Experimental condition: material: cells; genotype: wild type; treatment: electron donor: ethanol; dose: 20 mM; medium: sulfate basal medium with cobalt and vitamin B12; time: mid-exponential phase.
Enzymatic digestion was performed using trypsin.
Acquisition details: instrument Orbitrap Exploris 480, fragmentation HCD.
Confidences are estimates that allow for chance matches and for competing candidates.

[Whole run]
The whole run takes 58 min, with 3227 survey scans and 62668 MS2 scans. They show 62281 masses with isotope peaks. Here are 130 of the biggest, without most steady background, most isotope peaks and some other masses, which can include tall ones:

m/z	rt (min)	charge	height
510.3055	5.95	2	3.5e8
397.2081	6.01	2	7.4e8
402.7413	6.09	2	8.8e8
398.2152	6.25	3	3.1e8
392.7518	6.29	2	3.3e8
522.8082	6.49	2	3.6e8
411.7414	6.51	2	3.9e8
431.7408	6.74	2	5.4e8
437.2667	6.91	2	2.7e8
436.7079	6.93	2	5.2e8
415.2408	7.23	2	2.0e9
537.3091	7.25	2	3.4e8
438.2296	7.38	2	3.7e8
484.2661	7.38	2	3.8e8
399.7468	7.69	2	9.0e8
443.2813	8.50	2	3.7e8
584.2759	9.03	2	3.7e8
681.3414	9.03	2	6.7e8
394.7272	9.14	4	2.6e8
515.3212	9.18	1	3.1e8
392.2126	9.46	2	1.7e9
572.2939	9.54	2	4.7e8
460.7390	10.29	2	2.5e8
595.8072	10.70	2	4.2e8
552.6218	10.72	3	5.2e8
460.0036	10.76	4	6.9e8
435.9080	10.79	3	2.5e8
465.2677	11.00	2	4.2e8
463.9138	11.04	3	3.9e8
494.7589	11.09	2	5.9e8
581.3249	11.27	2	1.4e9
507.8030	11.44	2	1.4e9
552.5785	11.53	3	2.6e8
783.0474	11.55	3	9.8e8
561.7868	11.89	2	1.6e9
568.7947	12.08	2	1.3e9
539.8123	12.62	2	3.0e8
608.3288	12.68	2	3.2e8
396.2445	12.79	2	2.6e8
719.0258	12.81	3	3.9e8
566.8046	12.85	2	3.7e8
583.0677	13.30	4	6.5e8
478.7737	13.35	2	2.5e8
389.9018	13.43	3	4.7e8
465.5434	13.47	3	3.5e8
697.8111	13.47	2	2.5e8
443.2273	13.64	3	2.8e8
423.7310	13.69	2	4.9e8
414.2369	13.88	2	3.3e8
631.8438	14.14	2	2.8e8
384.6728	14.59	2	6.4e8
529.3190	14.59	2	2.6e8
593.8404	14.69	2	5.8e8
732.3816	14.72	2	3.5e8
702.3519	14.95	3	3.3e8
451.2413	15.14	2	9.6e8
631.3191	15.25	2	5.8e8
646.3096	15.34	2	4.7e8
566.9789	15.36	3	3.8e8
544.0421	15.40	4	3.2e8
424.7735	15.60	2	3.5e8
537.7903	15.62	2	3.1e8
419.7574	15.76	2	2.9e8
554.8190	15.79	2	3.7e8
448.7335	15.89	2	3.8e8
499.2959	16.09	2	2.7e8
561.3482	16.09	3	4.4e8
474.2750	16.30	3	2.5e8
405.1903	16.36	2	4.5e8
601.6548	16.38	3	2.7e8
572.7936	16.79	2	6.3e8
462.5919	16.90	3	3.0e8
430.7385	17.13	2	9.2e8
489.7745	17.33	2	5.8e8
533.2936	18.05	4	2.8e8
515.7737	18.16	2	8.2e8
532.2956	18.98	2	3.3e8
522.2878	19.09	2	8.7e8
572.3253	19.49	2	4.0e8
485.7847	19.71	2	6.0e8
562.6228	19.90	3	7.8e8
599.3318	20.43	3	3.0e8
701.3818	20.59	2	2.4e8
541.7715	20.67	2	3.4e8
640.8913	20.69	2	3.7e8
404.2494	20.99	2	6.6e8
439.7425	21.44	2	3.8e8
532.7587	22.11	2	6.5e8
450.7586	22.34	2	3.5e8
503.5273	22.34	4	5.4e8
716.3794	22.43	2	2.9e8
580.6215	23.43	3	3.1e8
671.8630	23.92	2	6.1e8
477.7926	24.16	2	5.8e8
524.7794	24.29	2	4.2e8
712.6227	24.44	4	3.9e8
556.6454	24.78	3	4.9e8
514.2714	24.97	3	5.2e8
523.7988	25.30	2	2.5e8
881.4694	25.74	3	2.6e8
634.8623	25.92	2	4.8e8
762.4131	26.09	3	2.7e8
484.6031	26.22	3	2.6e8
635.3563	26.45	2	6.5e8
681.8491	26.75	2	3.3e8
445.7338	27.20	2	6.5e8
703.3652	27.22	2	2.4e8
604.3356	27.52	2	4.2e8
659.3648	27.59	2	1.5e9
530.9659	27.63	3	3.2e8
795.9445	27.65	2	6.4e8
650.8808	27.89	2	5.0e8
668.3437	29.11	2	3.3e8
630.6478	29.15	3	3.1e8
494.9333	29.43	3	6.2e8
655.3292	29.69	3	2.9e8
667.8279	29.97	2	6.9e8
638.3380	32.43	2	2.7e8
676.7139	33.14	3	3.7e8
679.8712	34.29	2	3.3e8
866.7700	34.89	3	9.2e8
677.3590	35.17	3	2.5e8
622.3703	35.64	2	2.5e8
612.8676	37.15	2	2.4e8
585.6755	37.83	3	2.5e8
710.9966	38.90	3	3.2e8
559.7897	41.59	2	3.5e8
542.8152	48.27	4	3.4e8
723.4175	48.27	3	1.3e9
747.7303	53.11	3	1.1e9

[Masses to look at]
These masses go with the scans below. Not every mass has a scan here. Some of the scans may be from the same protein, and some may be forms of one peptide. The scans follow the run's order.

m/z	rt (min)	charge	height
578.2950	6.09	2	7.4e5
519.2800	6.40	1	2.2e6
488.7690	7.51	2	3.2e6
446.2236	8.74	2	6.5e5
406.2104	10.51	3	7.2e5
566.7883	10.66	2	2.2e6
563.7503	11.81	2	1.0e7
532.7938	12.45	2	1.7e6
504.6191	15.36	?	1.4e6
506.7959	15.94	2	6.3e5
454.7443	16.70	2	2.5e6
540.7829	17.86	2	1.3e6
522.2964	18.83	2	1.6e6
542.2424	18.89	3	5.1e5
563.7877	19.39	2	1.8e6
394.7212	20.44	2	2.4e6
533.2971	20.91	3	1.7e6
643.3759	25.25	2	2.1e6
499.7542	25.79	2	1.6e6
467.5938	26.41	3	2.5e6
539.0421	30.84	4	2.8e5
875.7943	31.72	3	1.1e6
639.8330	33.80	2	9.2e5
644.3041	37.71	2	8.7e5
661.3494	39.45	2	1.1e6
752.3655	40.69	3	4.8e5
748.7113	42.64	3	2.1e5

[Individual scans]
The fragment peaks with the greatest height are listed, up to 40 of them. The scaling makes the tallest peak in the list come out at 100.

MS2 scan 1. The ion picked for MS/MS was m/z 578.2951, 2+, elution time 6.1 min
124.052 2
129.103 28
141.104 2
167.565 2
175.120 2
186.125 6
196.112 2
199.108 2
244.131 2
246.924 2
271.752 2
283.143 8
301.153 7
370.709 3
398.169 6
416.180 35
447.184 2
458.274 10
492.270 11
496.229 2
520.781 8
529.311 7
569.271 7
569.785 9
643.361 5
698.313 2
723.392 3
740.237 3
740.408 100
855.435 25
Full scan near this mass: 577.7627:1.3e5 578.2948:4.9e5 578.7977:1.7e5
Matches:
1. DGKDPNAPVSR | 99%
Protein: Pilus assembly protein PilM (C3Y92_17070, A0A4P6HS51, Solidesulfovibrio carbinolicus)
Peak identities: y7 (740.408), b4 (416.180), y8 (855.435), y9++ (492.270), y4 (458.274), parent-NH3++ (569.785), y10++ (520.781), b3-H2O (283.143), b3 (301.153), y5 (529.311), b4-H2O (398.169), internal GK (186.125), y6 (643.361), y7++ (370.709), b7 (698.313), y1 (175.120), internal KD (244.131)

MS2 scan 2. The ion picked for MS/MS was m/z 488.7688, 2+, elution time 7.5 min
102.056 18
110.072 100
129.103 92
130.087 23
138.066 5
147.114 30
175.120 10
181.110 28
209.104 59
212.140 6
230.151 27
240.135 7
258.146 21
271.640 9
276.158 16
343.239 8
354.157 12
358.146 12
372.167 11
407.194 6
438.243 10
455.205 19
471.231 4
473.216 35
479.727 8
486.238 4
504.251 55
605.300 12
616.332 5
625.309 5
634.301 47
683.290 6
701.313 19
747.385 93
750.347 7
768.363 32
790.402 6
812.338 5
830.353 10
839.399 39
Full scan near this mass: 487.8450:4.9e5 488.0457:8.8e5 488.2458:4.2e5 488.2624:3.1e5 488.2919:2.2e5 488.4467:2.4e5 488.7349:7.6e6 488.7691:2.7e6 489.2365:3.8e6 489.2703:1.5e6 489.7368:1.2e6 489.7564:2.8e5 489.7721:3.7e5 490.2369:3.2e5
Matches:
1. TKIEAMQR | 95%
Protein: Pilus assembly protein PilM (C3Y92_17070, A0A4P6HS51, Solidesulfovibrio carbinolicus)
Peak identities: y6 (747.385), y5 (634.301), b2 (230.151), imm(E) (102.056), y1 (175.120), y7++ (438.243), b3 (343.239), b2-H2O (212.140)
Likely co-fragmented peptide: HAYTPMEK/2 at m/z 488.73, with y1 (147.114), b2 (209.104), y2 (276.158), b3 (372.167), b4 (473.216), y4 (504.251), y5 (605.300), b6 (701.313), y6 (768.363), b7 (830.353), y7 (839.399)

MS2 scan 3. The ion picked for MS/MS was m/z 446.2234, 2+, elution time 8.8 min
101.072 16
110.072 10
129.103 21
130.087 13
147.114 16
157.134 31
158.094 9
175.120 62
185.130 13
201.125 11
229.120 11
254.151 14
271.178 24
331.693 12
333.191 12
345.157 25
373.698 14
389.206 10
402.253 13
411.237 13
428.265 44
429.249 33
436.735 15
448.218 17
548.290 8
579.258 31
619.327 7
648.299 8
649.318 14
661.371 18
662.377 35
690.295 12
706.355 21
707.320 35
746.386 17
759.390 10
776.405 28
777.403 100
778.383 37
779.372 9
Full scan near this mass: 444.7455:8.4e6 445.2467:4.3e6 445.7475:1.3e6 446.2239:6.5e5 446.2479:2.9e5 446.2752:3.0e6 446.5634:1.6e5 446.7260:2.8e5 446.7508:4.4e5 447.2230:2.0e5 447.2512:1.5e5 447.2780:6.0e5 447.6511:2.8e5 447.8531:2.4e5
Matches:
1. LAQMDASR | 99%
Protein: HTH-type transcriptional regulatory protein TyrR (C3Y92_10895, A0A4P6HKK3, Solidesulfovibrio carbinolicus)
Peak identities: y1 (175.120), y6 (707.320), y5 (579.258), a2 (157.134), y6-H2O++ (345.157), y4 (448.218), imm(Q) (101.072), b2 (185.130), y6-NH3 (690.295), y3 (333.191), y1-NH3 (158.094)

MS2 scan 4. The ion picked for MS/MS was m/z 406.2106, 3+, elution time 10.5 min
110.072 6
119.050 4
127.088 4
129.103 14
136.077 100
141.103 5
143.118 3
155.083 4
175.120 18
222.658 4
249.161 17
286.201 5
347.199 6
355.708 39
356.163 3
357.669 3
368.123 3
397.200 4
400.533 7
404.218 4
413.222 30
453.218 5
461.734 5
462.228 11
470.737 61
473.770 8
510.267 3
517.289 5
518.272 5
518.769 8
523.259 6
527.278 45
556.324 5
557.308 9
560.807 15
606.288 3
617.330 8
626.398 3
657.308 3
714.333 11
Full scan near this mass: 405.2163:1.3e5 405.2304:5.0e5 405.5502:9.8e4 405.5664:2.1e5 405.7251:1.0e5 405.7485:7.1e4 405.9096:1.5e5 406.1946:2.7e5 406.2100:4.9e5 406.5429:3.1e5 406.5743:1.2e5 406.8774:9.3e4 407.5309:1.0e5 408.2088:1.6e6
Matches:
1. YLDDHELRR | 95%
Protein: HTH-type transcriptional regulatory protein TyrR (C3Y92_10895, A0A4P6HKK3, Solidesulfovibrio carbinolicus)
Peak identities: imm(Y) (136.077), y7++ (470.737), y8++ (527.278), y5++ (355.708), y6++ (413.222), y1 (175.120), a2 (249.161), y7-NH3++ (462.228), y8-NH3++ (518.769), parent-NH3+++ (400.533), imm(H) (110.072), y5-NH3++ (347.199), y7-H2O++ (461.734), y4-NH3 (556.324), y8-H2O++ (518.272), y3++ (222.658), y6-H2O++ (404.218), internal DDH (368.123)

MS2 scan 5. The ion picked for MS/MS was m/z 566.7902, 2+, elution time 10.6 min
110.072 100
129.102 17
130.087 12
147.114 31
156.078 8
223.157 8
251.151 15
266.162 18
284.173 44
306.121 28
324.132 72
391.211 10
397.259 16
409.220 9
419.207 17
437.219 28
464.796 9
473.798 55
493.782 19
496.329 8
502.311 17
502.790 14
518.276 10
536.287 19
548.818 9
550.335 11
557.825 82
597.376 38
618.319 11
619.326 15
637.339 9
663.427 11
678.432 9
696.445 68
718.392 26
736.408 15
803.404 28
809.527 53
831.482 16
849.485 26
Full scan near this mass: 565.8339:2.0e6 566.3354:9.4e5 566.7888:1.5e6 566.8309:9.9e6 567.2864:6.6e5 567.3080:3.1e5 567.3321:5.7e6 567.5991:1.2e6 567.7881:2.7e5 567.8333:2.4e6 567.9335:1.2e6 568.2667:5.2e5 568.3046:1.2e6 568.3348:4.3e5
Matches:
1. ESLGQDQVTR | 60%
Protein: Pilus assembly protein PilM (C3Y92_17070, A0A4P6HS51, Solidesulfovibrio carbinolicus), if the peptide is right
Peak identities: y7 (803.404), y5 (618.319)
Likely co-fragmented peptide: EGHLVTVLHK/2 at m/z 566.83, with y1 (147.114), y2 (284.173), b3 (324.132), y3 (397.259), b5 (536.287), y5 (597.376), y6 (696.445), y7 (809.527), b8 (849.485)

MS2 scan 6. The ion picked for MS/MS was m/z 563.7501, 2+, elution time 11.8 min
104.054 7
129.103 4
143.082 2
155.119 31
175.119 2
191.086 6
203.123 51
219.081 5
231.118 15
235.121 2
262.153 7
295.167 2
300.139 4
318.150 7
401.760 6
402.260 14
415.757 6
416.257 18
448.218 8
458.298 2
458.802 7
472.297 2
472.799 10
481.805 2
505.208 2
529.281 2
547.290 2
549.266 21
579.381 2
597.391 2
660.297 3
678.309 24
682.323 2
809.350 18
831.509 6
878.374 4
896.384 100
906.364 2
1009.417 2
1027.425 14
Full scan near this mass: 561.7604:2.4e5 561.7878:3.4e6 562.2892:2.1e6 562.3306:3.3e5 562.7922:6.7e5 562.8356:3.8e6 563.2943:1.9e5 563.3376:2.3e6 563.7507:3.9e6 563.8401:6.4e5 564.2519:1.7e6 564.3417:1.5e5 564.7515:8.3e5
Matches:
1. VMSMETGESR | 99%
Protein: Uncharacterized protein (C3Y92_04395, A0A4V0YQJ5, Solidesulfovibrio carbinolicus)
Peak identities: y8 (896.384), a2 (203.123), y6 (678.309), y5 (549.266), y7 (809.350), b2 (231.118), y9 (1027.425), y4 (448.218), y2 (262.153), imm(M) (104.054), b3 (318.150), internal MS-CO (191.086), internal MS (219.081), y8-H2O (878.374), b3-H2O (300.139), y6-H2O (660.297), y1 (175.119), y9-H2O (1009.417), y9-H2O++ (505.208)

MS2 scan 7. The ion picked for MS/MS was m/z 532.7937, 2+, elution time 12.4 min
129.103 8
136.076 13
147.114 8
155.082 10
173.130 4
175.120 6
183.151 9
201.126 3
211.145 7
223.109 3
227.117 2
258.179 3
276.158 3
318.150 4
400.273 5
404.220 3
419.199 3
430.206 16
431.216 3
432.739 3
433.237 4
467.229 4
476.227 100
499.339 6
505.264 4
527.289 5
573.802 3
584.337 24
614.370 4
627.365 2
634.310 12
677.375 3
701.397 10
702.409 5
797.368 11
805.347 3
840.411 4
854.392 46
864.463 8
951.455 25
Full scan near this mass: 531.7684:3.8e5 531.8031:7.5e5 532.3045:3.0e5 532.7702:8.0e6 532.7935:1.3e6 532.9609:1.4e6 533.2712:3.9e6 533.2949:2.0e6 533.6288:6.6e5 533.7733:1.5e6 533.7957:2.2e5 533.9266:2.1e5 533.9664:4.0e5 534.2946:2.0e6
Matches:
1. LSYSDVPKR | 99%
Protein: Formyltetrahydrofolate deformylase (purU, A0A4P6HQM3, Solidesulfovibrio carbinolicus)
Peak identities: imm(Y) (136.076), y6 (701.397), y7 (864.463), y4 (499.339), y1 (175.120), y3 (400.273), a2 (173.130), y5 (614.370), b2 (201.126), y7++ (432.739)

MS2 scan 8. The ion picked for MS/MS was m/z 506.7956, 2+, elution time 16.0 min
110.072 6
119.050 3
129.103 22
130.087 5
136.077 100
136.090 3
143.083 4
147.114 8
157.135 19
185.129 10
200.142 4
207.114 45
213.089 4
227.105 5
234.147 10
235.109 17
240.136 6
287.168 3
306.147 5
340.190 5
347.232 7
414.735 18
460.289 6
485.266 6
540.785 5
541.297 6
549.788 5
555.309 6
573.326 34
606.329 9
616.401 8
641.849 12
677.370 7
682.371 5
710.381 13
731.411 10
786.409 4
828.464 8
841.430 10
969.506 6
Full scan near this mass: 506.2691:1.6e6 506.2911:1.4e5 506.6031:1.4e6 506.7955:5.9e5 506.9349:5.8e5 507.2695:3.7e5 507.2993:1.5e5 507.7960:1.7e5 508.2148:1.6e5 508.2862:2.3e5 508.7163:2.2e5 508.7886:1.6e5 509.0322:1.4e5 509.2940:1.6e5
Matches:
1. LAPDGVVVSR | 90%
Protein: Biopolymer transporter Tol (C3Y92_03850, A0A4P6HH35, Solidesulfovibrio carbinolicus)
Peak identities: a2 (157.135), y8++ (414.735), b2 (185.129), y7 (731.411), y8 (828.464), y4 (460.289)
Likely co-fragmented peptide: YAALEKMHPELSK/3 at m/z 506.27, with y1 (147.114), y2 (234.147), b2 (235.109), b3 (306.147), y3 (347.232), y5 (573.326), y7 (841.430)

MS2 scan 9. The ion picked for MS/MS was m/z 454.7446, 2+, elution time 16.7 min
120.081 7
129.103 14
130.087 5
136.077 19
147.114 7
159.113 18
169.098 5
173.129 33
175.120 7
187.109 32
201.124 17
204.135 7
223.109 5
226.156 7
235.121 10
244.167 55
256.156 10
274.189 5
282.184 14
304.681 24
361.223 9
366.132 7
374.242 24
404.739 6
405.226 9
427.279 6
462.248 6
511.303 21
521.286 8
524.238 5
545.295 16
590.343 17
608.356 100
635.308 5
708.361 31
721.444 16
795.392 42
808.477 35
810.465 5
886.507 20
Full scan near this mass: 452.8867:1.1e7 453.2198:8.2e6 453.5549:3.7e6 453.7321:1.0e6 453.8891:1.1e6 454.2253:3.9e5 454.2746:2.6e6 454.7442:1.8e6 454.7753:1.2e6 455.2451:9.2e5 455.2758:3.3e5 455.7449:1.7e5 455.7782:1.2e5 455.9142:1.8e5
Compared with scan 7, this peptide measures about 156.10 Da lighter. Recurring here: scan 7's b2. Moved by the same mass: scan 7's y6 to 545.295 (y5 here), y7 to 708.361 (y6 here).
Matches:
1. LSYSDVPK | 99%
Protein: Formyltetrahydrofolate deformylase (purU, A0A4P6HQM3, Solidesulfovibrio carbinolicus)
Peak identities: y2 (244.167), y7 (795.392), a2 (173.129), y6 (708.361), imm(Y) (136.077), b2 (201.124), y5 (545.295), y1-H2O (129.103), internal YSD (366.132), y1 (147.114), y2-H2O (226.156), y1-NH3 (130.087)

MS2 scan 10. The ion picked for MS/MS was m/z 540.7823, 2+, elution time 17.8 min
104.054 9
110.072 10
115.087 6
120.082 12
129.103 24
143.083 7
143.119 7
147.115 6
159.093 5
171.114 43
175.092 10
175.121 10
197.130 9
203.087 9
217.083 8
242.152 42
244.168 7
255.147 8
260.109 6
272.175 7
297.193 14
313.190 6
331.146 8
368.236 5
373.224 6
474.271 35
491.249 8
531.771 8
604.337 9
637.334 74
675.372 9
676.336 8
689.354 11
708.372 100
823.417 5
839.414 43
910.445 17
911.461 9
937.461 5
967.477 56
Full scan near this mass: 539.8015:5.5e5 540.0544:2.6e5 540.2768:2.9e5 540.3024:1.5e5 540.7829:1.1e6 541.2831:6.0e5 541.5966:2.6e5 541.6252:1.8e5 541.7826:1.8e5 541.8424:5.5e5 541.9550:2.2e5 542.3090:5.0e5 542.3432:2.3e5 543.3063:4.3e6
Matches:
1. LGAMAYTTPR | 99%
Protein: Pilus assembly protein PilM (C3Y92_17070, A0A4P6HS51, Solidesulfovibrio carbinolicus)
Peak identities: y6 (708.372), y5 (637.334), y9 (967.477), b2 (171.114), y7 (839.414), b3 (242.152), y4 (474.271), y8 (910.445), internal AM-CO (175.092), y1 (175.121), internal AM (203.087), imm(M) (104.054), parent-H2O++ (531.771), y2-NH3 (255.147), internal GAMA (331.146), a2 (143.119), y2 (272.175), internal GAM (260.109), y3 (373.224)
Likely co-fragmented peptide: AADFAISGEAK/2 at m/z 540.27, with b2 (143.083), y1 (147.115), y5 (491.249), y6 (604.337), y7 (675.372), b7 (676.336)

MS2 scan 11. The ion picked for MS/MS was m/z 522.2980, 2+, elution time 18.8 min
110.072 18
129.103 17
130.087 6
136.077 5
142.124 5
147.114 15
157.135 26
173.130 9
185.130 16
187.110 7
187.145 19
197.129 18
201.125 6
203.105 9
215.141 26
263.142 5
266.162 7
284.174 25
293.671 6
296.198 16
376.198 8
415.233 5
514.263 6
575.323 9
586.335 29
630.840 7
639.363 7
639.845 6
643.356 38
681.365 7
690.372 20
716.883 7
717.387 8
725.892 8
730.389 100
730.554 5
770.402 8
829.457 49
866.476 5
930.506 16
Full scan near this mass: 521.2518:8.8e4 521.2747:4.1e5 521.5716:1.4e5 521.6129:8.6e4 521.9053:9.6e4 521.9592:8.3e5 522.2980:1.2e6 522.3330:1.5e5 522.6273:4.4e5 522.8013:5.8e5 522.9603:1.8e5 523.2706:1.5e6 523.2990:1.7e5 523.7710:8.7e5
Matches:
1. LTVSGPLGGSR | 99%
Protein: Pilus assembly protein PilM (C3Y92_17070, A0A4P6HS51, Solidesulfovibrio carbinolicus)
Peak identities: y8 (730.389), y9 (829.457), y7 (643.356), y6 (586.335), b2 (215.141), a2 (187.145), b2-H2O (197.129), b3-H2O (296.198), y10 (930.506), internal TV-CO (173.130), y4 (376.198), internal VS (187.110), internal TV (201.125), y6++ (293.671), y9++ (415.233)

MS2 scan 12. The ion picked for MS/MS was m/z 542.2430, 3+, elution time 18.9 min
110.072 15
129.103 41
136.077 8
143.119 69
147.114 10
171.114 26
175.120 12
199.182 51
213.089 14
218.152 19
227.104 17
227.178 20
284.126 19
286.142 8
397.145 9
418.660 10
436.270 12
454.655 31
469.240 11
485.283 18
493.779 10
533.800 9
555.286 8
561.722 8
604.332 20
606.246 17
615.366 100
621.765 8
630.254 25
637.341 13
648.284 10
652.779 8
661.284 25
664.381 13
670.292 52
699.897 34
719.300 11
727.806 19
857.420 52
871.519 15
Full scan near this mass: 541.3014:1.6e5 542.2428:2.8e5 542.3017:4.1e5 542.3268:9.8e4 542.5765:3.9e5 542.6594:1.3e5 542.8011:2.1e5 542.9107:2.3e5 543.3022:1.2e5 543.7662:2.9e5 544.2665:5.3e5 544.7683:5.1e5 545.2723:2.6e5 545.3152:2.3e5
Matches: not identified

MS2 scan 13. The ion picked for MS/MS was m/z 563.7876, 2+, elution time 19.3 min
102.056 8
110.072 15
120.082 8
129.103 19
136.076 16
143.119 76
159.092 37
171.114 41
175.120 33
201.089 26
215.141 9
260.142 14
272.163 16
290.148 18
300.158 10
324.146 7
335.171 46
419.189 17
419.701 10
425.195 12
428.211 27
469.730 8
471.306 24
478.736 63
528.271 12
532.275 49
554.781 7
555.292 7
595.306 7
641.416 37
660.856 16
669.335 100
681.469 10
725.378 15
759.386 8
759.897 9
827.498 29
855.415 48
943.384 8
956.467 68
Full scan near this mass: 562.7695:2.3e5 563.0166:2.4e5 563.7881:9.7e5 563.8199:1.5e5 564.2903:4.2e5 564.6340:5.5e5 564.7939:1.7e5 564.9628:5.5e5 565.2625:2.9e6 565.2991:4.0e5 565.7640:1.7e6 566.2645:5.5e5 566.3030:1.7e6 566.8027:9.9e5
Matches:
1. AVTWHLEDR | 99%
Protein: Formyltetrahydrofolate deformylase (purU, A0A4P6HQM3, Solidesulfovibrio carbinolicus)
Peak identities: y5 (669.335), a2 (143.119), y7 (956.467), y7++ (478.736), y4 (532.275), y6 (855.415), y5++ (335.171), b2 (171.114), imm(W) (159.092), y1 (175.120), y6++ (428.211), y2 (290.148), y3 (419.189), b3 (272.163), imm(H) (110.072), y8++ (528.271), internal TWH (425.195), y6-NH3++ (419.701), imm(E) (102.056), y7-H2O++ (469.730), b5 (595.306), parent-H2O++ (554.781), internal WH (324.146)
Likely co-fragmented peptide: AEVWGIPARK/2 at m/z 563.83, with b2 (201.089), b3 (300.158), y4 (471.306), y6 (641.416), y7 (827.498)

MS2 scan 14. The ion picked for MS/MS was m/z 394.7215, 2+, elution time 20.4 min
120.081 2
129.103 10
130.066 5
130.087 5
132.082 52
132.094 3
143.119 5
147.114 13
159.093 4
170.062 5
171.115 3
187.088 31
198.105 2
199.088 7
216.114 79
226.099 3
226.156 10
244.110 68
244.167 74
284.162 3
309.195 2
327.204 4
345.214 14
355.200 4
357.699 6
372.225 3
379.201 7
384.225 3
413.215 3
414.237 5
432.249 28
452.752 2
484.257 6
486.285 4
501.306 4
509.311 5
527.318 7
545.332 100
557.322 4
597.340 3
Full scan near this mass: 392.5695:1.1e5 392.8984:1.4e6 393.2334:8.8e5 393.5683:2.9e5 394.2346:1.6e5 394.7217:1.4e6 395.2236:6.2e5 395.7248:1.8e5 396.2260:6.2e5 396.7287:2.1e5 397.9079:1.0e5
Matches:
1. GWLSTPK | 99%
Protein: Uncharacterized protein (C3Y92_04395, A0A4V0YQJ5, Solidesulfovibrio carbinolicus)
Peak identities: y5 (545.332), a2 (216.114), y2 (244.167), b2 (244.110), y4 (432.249), y3 (345.214), y1 (147.114), y2-H2O (226.156), y1-H2O (129.103), y5-H2O (527.318), y6-NH3++ (357.699), y4-H2O (414.237), y1-NH3 (130.087), imm(W) (159.093), y3-H2O (327.204), b2-H2O (226.099)

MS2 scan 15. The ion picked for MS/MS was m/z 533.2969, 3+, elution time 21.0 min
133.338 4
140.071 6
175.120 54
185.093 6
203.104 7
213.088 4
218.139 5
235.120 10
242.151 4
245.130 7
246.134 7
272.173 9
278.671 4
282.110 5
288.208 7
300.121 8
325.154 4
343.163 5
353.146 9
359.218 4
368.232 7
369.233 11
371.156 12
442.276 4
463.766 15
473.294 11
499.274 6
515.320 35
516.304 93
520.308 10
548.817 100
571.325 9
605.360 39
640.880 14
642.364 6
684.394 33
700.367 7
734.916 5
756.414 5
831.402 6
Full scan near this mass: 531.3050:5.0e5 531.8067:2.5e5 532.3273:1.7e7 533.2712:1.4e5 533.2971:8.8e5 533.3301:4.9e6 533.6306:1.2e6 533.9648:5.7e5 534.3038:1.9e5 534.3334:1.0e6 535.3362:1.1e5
Matches:
1. ETSALGLAVAEQRPR | 99%
Protein: Uncharacterized protein (C3Y92_04395, A0A4V0YQJ5, Solidesulfovibrio carbinolicus)
Peak identities: y10++ (548.817), y1 (175.120), y11++ (605.360), y13++ (684.394), y8++ (463.766), y12++ (640.880), b4-H2O (371.156), y9++ (520.308), y2 (272.173), b3-H2O (300.121), a2 (203.104), y14++ (734.916), y6 (756.414), internal ALG (242.151), b2-H2O (213.088), y4++ (278.671)

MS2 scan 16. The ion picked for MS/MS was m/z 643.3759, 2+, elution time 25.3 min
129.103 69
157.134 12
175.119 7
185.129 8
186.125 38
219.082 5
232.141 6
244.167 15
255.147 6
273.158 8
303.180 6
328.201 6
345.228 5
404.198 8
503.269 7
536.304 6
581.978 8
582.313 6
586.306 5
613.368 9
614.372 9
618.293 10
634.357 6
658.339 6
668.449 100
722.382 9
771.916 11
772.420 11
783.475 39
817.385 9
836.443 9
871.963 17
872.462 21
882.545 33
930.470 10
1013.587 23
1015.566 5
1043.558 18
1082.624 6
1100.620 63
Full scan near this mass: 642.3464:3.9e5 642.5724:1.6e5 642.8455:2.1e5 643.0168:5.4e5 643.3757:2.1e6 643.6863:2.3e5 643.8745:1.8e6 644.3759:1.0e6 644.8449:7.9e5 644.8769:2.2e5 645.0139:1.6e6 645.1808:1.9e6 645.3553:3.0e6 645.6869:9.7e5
Matches:
1. GKSMVDPLLIGR | 99%
Protein: Uncharacterized protein (C3Y92_04395, A0A4V0YQJ5, Solidesulfovibrio carbinolicus)
Peak identities: y6 (668.449), y10 (1100.620), y7 (783.475), b2 (186.125), y8 (882.545), y9 (1013.587), b6 (618.293), b3 (273.158), b4 (404.198), y1 (175.119), b5 (503.269), b3-H2O (255.147), y2 (232.141), y10-H2O (1082.624), y3-NH3 (328.201), internal SM (219.082), y3 (345.228)

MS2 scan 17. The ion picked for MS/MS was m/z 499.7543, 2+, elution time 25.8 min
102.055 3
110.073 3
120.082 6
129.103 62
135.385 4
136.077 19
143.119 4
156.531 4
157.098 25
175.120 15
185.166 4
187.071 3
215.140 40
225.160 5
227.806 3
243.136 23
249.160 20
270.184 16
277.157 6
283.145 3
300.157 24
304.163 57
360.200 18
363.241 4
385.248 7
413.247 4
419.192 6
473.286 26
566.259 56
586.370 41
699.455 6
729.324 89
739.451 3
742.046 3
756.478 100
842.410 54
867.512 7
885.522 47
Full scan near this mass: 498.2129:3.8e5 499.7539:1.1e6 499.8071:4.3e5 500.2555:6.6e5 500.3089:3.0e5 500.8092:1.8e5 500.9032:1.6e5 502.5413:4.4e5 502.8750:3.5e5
Matches:
1. GVLYFDER | 99%
Protein: Uncharacterized protein (C3Y92_04395, A0A4V0YQJ5, Solidesulfovibrio carbinolicus)
Peak identities: y5 (729.324), a2 (129.103), y2 (304.163), y4 (566.259), y6 (842.410), b2 (157.098), internal LY-CO (249.160), imm(Y) (136.077), b3 (270.184), y1 (175.120), internal LY (277.157), y3 (419.192), imm(F) (120.082), imm(E) (102.055)
Likely co-fragmented peptide: IEGLLLGQR/2 at m/z 499.81, with b2 (243.136), b3 (300.157), y3 (360.200), y4 (473.286), y5 (586.370), y6 (699.455), y7 (756.478), y8 (885.522)

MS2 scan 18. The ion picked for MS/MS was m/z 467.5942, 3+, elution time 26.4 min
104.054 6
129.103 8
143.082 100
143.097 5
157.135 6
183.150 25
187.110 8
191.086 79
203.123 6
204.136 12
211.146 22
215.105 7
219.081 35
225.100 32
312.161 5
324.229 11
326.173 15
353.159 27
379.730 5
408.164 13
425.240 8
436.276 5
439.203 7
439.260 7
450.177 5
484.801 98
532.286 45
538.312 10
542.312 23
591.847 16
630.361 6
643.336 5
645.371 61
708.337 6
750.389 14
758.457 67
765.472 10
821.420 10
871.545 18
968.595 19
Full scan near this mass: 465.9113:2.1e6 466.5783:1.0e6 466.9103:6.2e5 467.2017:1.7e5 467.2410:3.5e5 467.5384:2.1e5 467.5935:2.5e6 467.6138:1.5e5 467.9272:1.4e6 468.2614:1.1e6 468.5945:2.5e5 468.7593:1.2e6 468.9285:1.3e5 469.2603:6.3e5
Matches:
1. SMVDPLLIGRDGK | 99%
Protein: Uncharacterized protein (C3Y92_04395, A0A4V0YQJ5, Solidesulfovibrio carbinolicus)
Peak identities: y9++ (484.801), a2 (191.086), y7 (758.457), y6 (645.371), y5 (532.286), b2 (219.081), internal PL-CO (183.150), y10++ (542.312), internal PL (211.146), y9 (968.595), y8 (871.545), y11++ (591.847), internal DPL (326.173), y2 (204.136), internal PLL (324.229), y2-NH3 (187.110), internal VDPL (425.240), y1-H2O (129.103), internal DPLL (439.260), internal VD (215.105), imm(M) (104.054), y7++ (379.730), y8++ (436.276)

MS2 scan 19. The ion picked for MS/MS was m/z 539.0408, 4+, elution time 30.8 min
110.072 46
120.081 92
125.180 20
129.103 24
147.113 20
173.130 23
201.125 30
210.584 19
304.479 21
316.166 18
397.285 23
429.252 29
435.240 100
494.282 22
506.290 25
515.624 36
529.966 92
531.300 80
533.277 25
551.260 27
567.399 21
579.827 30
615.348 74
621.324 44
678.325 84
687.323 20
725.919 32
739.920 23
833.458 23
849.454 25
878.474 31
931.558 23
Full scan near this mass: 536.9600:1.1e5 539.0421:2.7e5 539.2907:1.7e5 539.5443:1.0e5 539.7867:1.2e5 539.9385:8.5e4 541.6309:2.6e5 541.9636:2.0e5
Matches:
1. VINIHHSFLPAFVGADPYR | 90%
Protein: Formyltetrahydrofolate deformylase (purU, A0A4P6HQM3, Solidesulfovibrio carbinolicus)
Peak identities: y3 (435.240), imm(F) (120.081), y6 (678.325), b9++ (531.300), b11++ (615.348), imm(H) (110.072), b10++ (579.827), internal FLPA (429.252), internal PAF (316.166)

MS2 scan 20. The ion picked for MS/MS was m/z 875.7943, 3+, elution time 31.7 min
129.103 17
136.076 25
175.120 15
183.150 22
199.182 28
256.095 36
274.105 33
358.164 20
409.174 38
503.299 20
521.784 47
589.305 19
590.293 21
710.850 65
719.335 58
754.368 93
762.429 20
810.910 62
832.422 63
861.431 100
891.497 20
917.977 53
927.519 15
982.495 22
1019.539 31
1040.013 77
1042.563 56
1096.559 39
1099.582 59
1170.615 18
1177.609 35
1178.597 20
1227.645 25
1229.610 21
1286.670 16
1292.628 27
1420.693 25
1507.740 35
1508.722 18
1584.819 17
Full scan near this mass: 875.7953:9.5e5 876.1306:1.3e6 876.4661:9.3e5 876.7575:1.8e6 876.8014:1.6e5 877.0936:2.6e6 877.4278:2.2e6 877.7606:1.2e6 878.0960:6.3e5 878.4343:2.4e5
Matches:
1. LIGATAHYVTAELDAGPIIEQDTAR | 90%
Protein: Formyltetrahydrofolate deformylase (purU, A0A4P6HQM3, Solidesulfovibrio carbinolicus)
Peak identities: y7 (832.422), y10 (1099.582), y6 (719.335), y9 (1042.563), y9++ (521.784), a2 (199.182), imm(Y) (136.076), b12 (1227.645), y5 (590.293), internal ELD (358.164), y11 (1170.615), y1 (175.120)
Likely co-fragmented peptide: GTDYLDELTLSGADGTGAEMKTNIR/3 at m/z 876.76, with b3 (274.105), y4 (503.299), y6 (762.429), y9 (1019.539), y11 (1177.609), y12 (1292.628), y14 (1420.693)

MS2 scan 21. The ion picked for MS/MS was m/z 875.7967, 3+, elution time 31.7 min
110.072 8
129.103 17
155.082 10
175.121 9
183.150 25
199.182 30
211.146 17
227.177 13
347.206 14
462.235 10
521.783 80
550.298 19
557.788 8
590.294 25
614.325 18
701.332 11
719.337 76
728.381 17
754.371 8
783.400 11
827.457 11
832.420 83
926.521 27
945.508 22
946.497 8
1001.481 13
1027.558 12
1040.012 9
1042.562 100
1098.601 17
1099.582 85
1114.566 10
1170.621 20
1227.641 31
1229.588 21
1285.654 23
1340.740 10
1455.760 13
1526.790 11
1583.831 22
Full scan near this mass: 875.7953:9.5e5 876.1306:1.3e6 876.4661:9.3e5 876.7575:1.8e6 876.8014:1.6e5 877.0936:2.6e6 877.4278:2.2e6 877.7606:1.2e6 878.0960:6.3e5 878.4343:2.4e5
Same precursor as scan 20 and at about the same time. Recurring here: scan 20's y1, y5, y6, y7, y9, y9++, y10 and y11.
Matches:
1. LIGATAHYVTAELDAGPIIEQDTAR | 99%
Protein: Formyltetrahydrofolate deformylase (purU, A0A4P6HQM3, Solidesulfovibrio carbinolicus)
Peak identities: y9 (1042.562), y10 (1099.582), y7 (832.420), y9++ (521.783), y6 (719.337), b12 (1227.641), a2 (199.182), b9 (926.521), internal PI-CO (183.150), y5 (590.294), y12 (1285.654), b16 (1583.831), y8 (945.508), y11 (1170.621), y10++ (550.298), b12++ (614.325), b11 (1098.601), internal PI (211.146), b14++ (728.381), y3 (347.206), b2 (227.177), b14 (1455.760), b10 (1027.558), b8 (827.457), b16-H2O++ (783.400), y6-H2O (701.332), b15 (1526.790), internal GP (155.082), y4 (462.235), b13 (1340.740), y1 (175.121), imm(H) (110.072)

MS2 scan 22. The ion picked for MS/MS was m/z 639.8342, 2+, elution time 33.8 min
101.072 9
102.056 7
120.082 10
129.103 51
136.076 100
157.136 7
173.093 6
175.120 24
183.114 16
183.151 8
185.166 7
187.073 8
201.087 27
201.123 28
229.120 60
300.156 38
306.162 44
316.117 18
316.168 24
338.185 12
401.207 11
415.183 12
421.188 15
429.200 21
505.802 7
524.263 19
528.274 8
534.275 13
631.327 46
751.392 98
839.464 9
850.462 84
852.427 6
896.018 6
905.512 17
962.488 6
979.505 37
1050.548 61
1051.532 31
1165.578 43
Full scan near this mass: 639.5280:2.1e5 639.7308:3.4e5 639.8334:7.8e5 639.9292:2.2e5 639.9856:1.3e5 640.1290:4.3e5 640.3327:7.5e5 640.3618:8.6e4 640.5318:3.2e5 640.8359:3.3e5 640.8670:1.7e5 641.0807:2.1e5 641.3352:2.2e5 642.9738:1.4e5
Matches:
1. LDAEVLNWYR | 99%
Protein: 3-oxoacyl-ACP synthase (C3Y92_01255, A0A4P6HRS7, Solidesulfovibrio carbinolicus)
Peak identities: imm(Y) (136.076), y5 (751.392), y6 (850.462), y8 (1050.548), b2 (229.120), y9 (1165.578), b3 (300.156), y7 (979.505), a2 (201.123), internal AE (201.087), y1 (175.120), b4 (429.200), y3 (524.263), internal DAE (316.117), internal DAEV (415.183), y2 (338.185), a4 (401.207), internal DA (187.073), b5 (528.274), imm(E) (102.056), y7-NH3 (962.488), internal AE-CO (173.093)

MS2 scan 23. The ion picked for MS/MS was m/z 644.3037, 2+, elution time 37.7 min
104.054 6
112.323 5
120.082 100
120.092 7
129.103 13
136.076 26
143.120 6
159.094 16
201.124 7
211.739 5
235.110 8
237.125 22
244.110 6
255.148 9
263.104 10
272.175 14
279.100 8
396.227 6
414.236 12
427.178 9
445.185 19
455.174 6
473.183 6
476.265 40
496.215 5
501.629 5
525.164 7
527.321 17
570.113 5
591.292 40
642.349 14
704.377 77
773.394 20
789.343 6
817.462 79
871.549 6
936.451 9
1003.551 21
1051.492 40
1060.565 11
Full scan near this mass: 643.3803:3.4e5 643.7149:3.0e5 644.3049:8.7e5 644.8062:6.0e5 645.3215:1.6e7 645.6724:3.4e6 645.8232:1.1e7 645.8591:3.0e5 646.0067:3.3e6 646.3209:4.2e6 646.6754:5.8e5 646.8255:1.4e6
Matches:
1. DGKLLDMYDFA | 99%
Protein: Uncharacterized protein (C3Y92_04395, A0A4V0YQJ5, Solidesulfovibrio carbinolicus)
Peak identities: imm(F) (120.082), b9 (1051.492), imm(Y) (136.076), y2 (237.125), b7 (773.394), b5 (527.321), b6 (642.349), b4 (414.236), b8 (936.451), internal DMYD (525.164), b4-H2O (396.227), imm(M) (104.054)

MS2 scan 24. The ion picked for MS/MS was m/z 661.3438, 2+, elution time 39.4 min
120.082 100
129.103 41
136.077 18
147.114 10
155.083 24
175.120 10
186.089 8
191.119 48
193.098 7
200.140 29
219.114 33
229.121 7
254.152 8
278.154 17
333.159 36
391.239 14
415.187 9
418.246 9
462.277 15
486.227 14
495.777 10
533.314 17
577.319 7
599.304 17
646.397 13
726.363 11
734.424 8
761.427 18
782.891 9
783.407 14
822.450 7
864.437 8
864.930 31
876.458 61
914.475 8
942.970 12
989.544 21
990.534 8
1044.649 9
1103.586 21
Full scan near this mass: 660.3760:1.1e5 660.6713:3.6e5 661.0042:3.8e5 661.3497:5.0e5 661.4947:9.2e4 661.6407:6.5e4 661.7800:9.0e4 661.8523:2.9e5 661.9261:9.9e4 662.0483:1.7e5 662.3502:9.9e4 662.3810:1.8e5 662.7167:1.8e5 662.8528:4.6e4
Matches:
1. FANIDDIAALMK | 90%
Protein: 3-oxoacyl-ACP synthase (C3Y92_01255, A0A4P6HRS7, Solidesulfovibrio carbinolicus)
Peak identities: imm(F) (120.082), y8 (876.458), a2 (191.119), y1-H2O (129.103), b3 (333.159), b2 (219.114), y10 (1103.586), y9 (989.544), y7 (761.427), y5 (533.314), y2 (278.154), y4 (462.277), y3 (391.239), y6 (646.397), y1 (147.114), internal DDIA (415.187), internal AN (186.089), internal ID (229.121)

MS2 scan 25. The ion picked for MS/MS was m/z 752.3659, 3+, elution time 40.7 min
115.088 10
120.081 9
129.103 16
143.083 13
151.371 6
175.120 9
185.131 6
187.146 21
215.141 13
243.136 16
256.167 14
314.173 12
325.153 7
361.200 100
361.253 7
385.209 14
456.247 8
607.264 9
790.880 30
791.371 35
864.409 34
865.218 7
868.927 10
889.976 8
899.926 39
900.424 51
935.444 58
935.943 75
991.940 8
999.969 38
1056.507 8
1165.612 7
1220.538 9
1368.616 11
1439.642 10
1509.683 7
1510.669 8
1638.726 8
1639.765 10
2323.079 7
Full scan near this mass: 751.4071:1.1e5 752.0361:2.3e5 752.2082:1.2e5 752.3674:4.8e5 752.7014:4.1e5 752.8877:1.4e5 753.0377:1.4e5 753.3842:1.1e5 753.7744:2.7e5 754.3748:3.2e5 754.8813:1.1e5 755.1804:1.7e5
Matches:
1. AALEAAFGEVVGNRFDMDWR as its M+1 isotope | 90%
Protein: Formyltetrahydrofolate deformylase (purU, A0A4P6HQM3, Solidesulfovibrio carbinolicus)
Peak identities: y2 (361.200), y16++ iso1 (935.943), y16++ (935.444), y15++ iso1 (900.424), y15++ (899.926), y17++ (999.969), y14++ (864.409), y13++ (790.880), internal LE (243.136), b4 (385.209), b3 (256.167), b2 (143.083), internal LE-CO (215.141), internal ALE (314.173), a2 (115.088), imm(F) (120.081), y1 (175.120), y4 (607.264), y18++ (1056.507), b5 (456.247), internal AL (185.131)

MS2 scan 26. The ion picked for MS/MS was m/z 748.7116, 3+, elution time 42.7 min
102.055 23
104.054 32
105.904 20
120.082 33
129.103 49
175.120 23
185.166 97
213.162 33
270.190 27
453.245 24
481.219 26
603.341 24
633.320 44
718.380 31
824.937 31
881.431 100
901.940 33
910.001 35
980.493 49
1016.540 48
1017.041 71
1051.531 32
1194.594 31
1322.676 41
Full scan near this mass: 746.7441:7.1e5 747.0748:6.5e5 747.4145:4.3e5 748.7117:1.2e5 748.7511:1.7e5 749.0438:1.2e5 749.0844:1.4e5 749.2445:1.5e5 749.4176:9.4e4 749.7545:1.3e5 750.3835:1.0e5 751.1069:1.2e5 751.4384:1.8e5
Matches:
1. VIKTSMSGMEQAVYDVLESR as its M+1 isotope | 90%
Protein: Pilus assembly protein PilM (C3Y92_17070, A0A4P6HS51, Solidesulfovibrio carbinolicus)
Peak identities: y7 (881.431), a2 (185.166), y8 (980.493), b2 (213.162), imm(M) (104.054), y9 (1051.531), y6 (718.380), y5 (603.341), imm(E) (102.055), y1 (175.120)

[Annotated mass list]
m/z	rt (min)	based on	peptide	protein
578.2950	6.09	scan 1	DGKDPNAPVSR	Pilus assembly protein PilM (A0A4P6HS51)
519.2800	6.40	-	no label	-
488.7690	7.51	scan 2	TKIEAMQR	Pilus assembly protein PilM (A0A4P6HS51)
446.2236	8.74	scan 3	LAQMDASR	HTH-type transcriptional regulatory protein TyrR (A0A4P6HKK3)
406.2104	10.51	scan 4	YLDDHELRR	HTH-type transcriptional regulatory protein TyrR (A0A4P6HKK3)
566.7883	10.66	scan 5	ESLGQDQVTR (uncertain)	Pilus assembly protein PilM (A0A4P6HS51), if the peptide is right
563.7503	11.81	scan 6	VMSMETGESR	Uncharacterized protein (A0A4V0YQJ5)
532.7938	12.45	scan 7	LSYSDVPKR	purU
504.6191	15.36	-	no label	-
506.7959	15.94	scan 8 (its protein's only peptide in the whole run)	LAPDGVVVSR	Biopolymer transporter Tol (A0A4P6HH35) (rests on one peptide)
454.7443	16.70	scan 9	LSYSDVPK	purU
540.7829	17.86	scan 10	LGAMAYTTPR	Pilus assembly protein PilM (A0A4P6HS51)
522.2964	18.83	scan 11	LTVSGPLGGSR	Pilus assembly protein PilM (A0A4P6HS51)
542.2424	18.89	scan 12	no label	-
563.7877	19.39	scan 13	AVTWHLEDR	purU
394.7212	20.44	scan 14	GWLSTPK	Uncharacterized protein (A0A4V0YQJ5)
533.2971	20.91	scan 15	ETSALGLAVAEQRPR	Uncharacterized protein (A0A4V0YQJ5)
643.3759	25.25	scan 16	GKSMVDPLLIGR	Uncharacterized protein (A0A4V0YQJ5)
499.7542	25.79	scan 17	GVLYFDER	Uncharacterized protein (A0A4V0YQJ5)
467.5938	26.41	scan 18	SMVDPLLIGRDGK	Uncharacterized protein (A0A4V0YQJ5)
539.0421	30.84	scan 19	VINIHHSFLPAFVGADPYR	purU
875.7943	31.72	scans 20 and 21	LIGATAHYVTAELDAGPIIEQDTAR	purU
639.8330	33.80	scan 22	LDAEVLNWYR	3-oxoacyl-ACP synthase (A0A4P6HRS7)
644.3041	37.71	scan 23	DGKLLDMYDFA	Uncharacterized protein (A0A4V0YQJ5)
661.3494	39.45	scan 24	FANIDDIAALMK	3-oxoacyl-ACP synthase (A0A4P6HRS7)
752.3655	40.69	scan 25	AALEAAFGEVVGNRFDMDWR as its M+1 isotope	purU
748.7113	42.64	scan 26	VIKTSMSGMEQAVYDVLESR as its M+1 isotope	Pilus assembly protein PilM (A0A4P6HS51)

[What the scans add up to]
- Scans 1, 2, 10, 11 and 26: 5 peptides of Pilus assembly protein PilM (C3Y92_17070, A0A4P6HS51, Solidesulfovibrio carbinolicus). These scans cover residues 172-181, 250-269, 409-419, 553-560 and 611-621 of its 685 residues. Scan 5 may belong here too.
- Scans 3 and 4: 2 peptides of HTH-type transcriptional regulatory protein TyrR (C3Y92_10895, A0A4P6HKK3, Solidesulfovibrio carbinolicus). These scans cover residues 274-281 and 374-382 of its 567 residues.
- Scans 6, 14, 15, 16, 17, 18 and 23: 7 peptides of Uncharacterized protein (C3Y92_04395, A0A4V0YQJ5, Solidesulfovibrio carbinolicus). These scans cover residues 47-54, 69-75, 99-113 and 180-212 of its 212 residues.
- Scans 7, 9, 13, 19, 20, 21 and 25: 6 peptides of Formyltetrahydrofolate deformylase (purU, A0A4P6HQM3, Solidesulfovibrio carbinolicus). These scans cover residues 63-91, 189-207, 216-240 and 265-273 of its 285 residues.
- Scans 22 and 24: 2 peptides of 3-oxoacyl-ACP synthase (C3Y92_01255, A0A4P6HRS7, Solidesulfovibrio carbinolicus). These scans cover residues 17-28 and 40-49 of its 102 residues.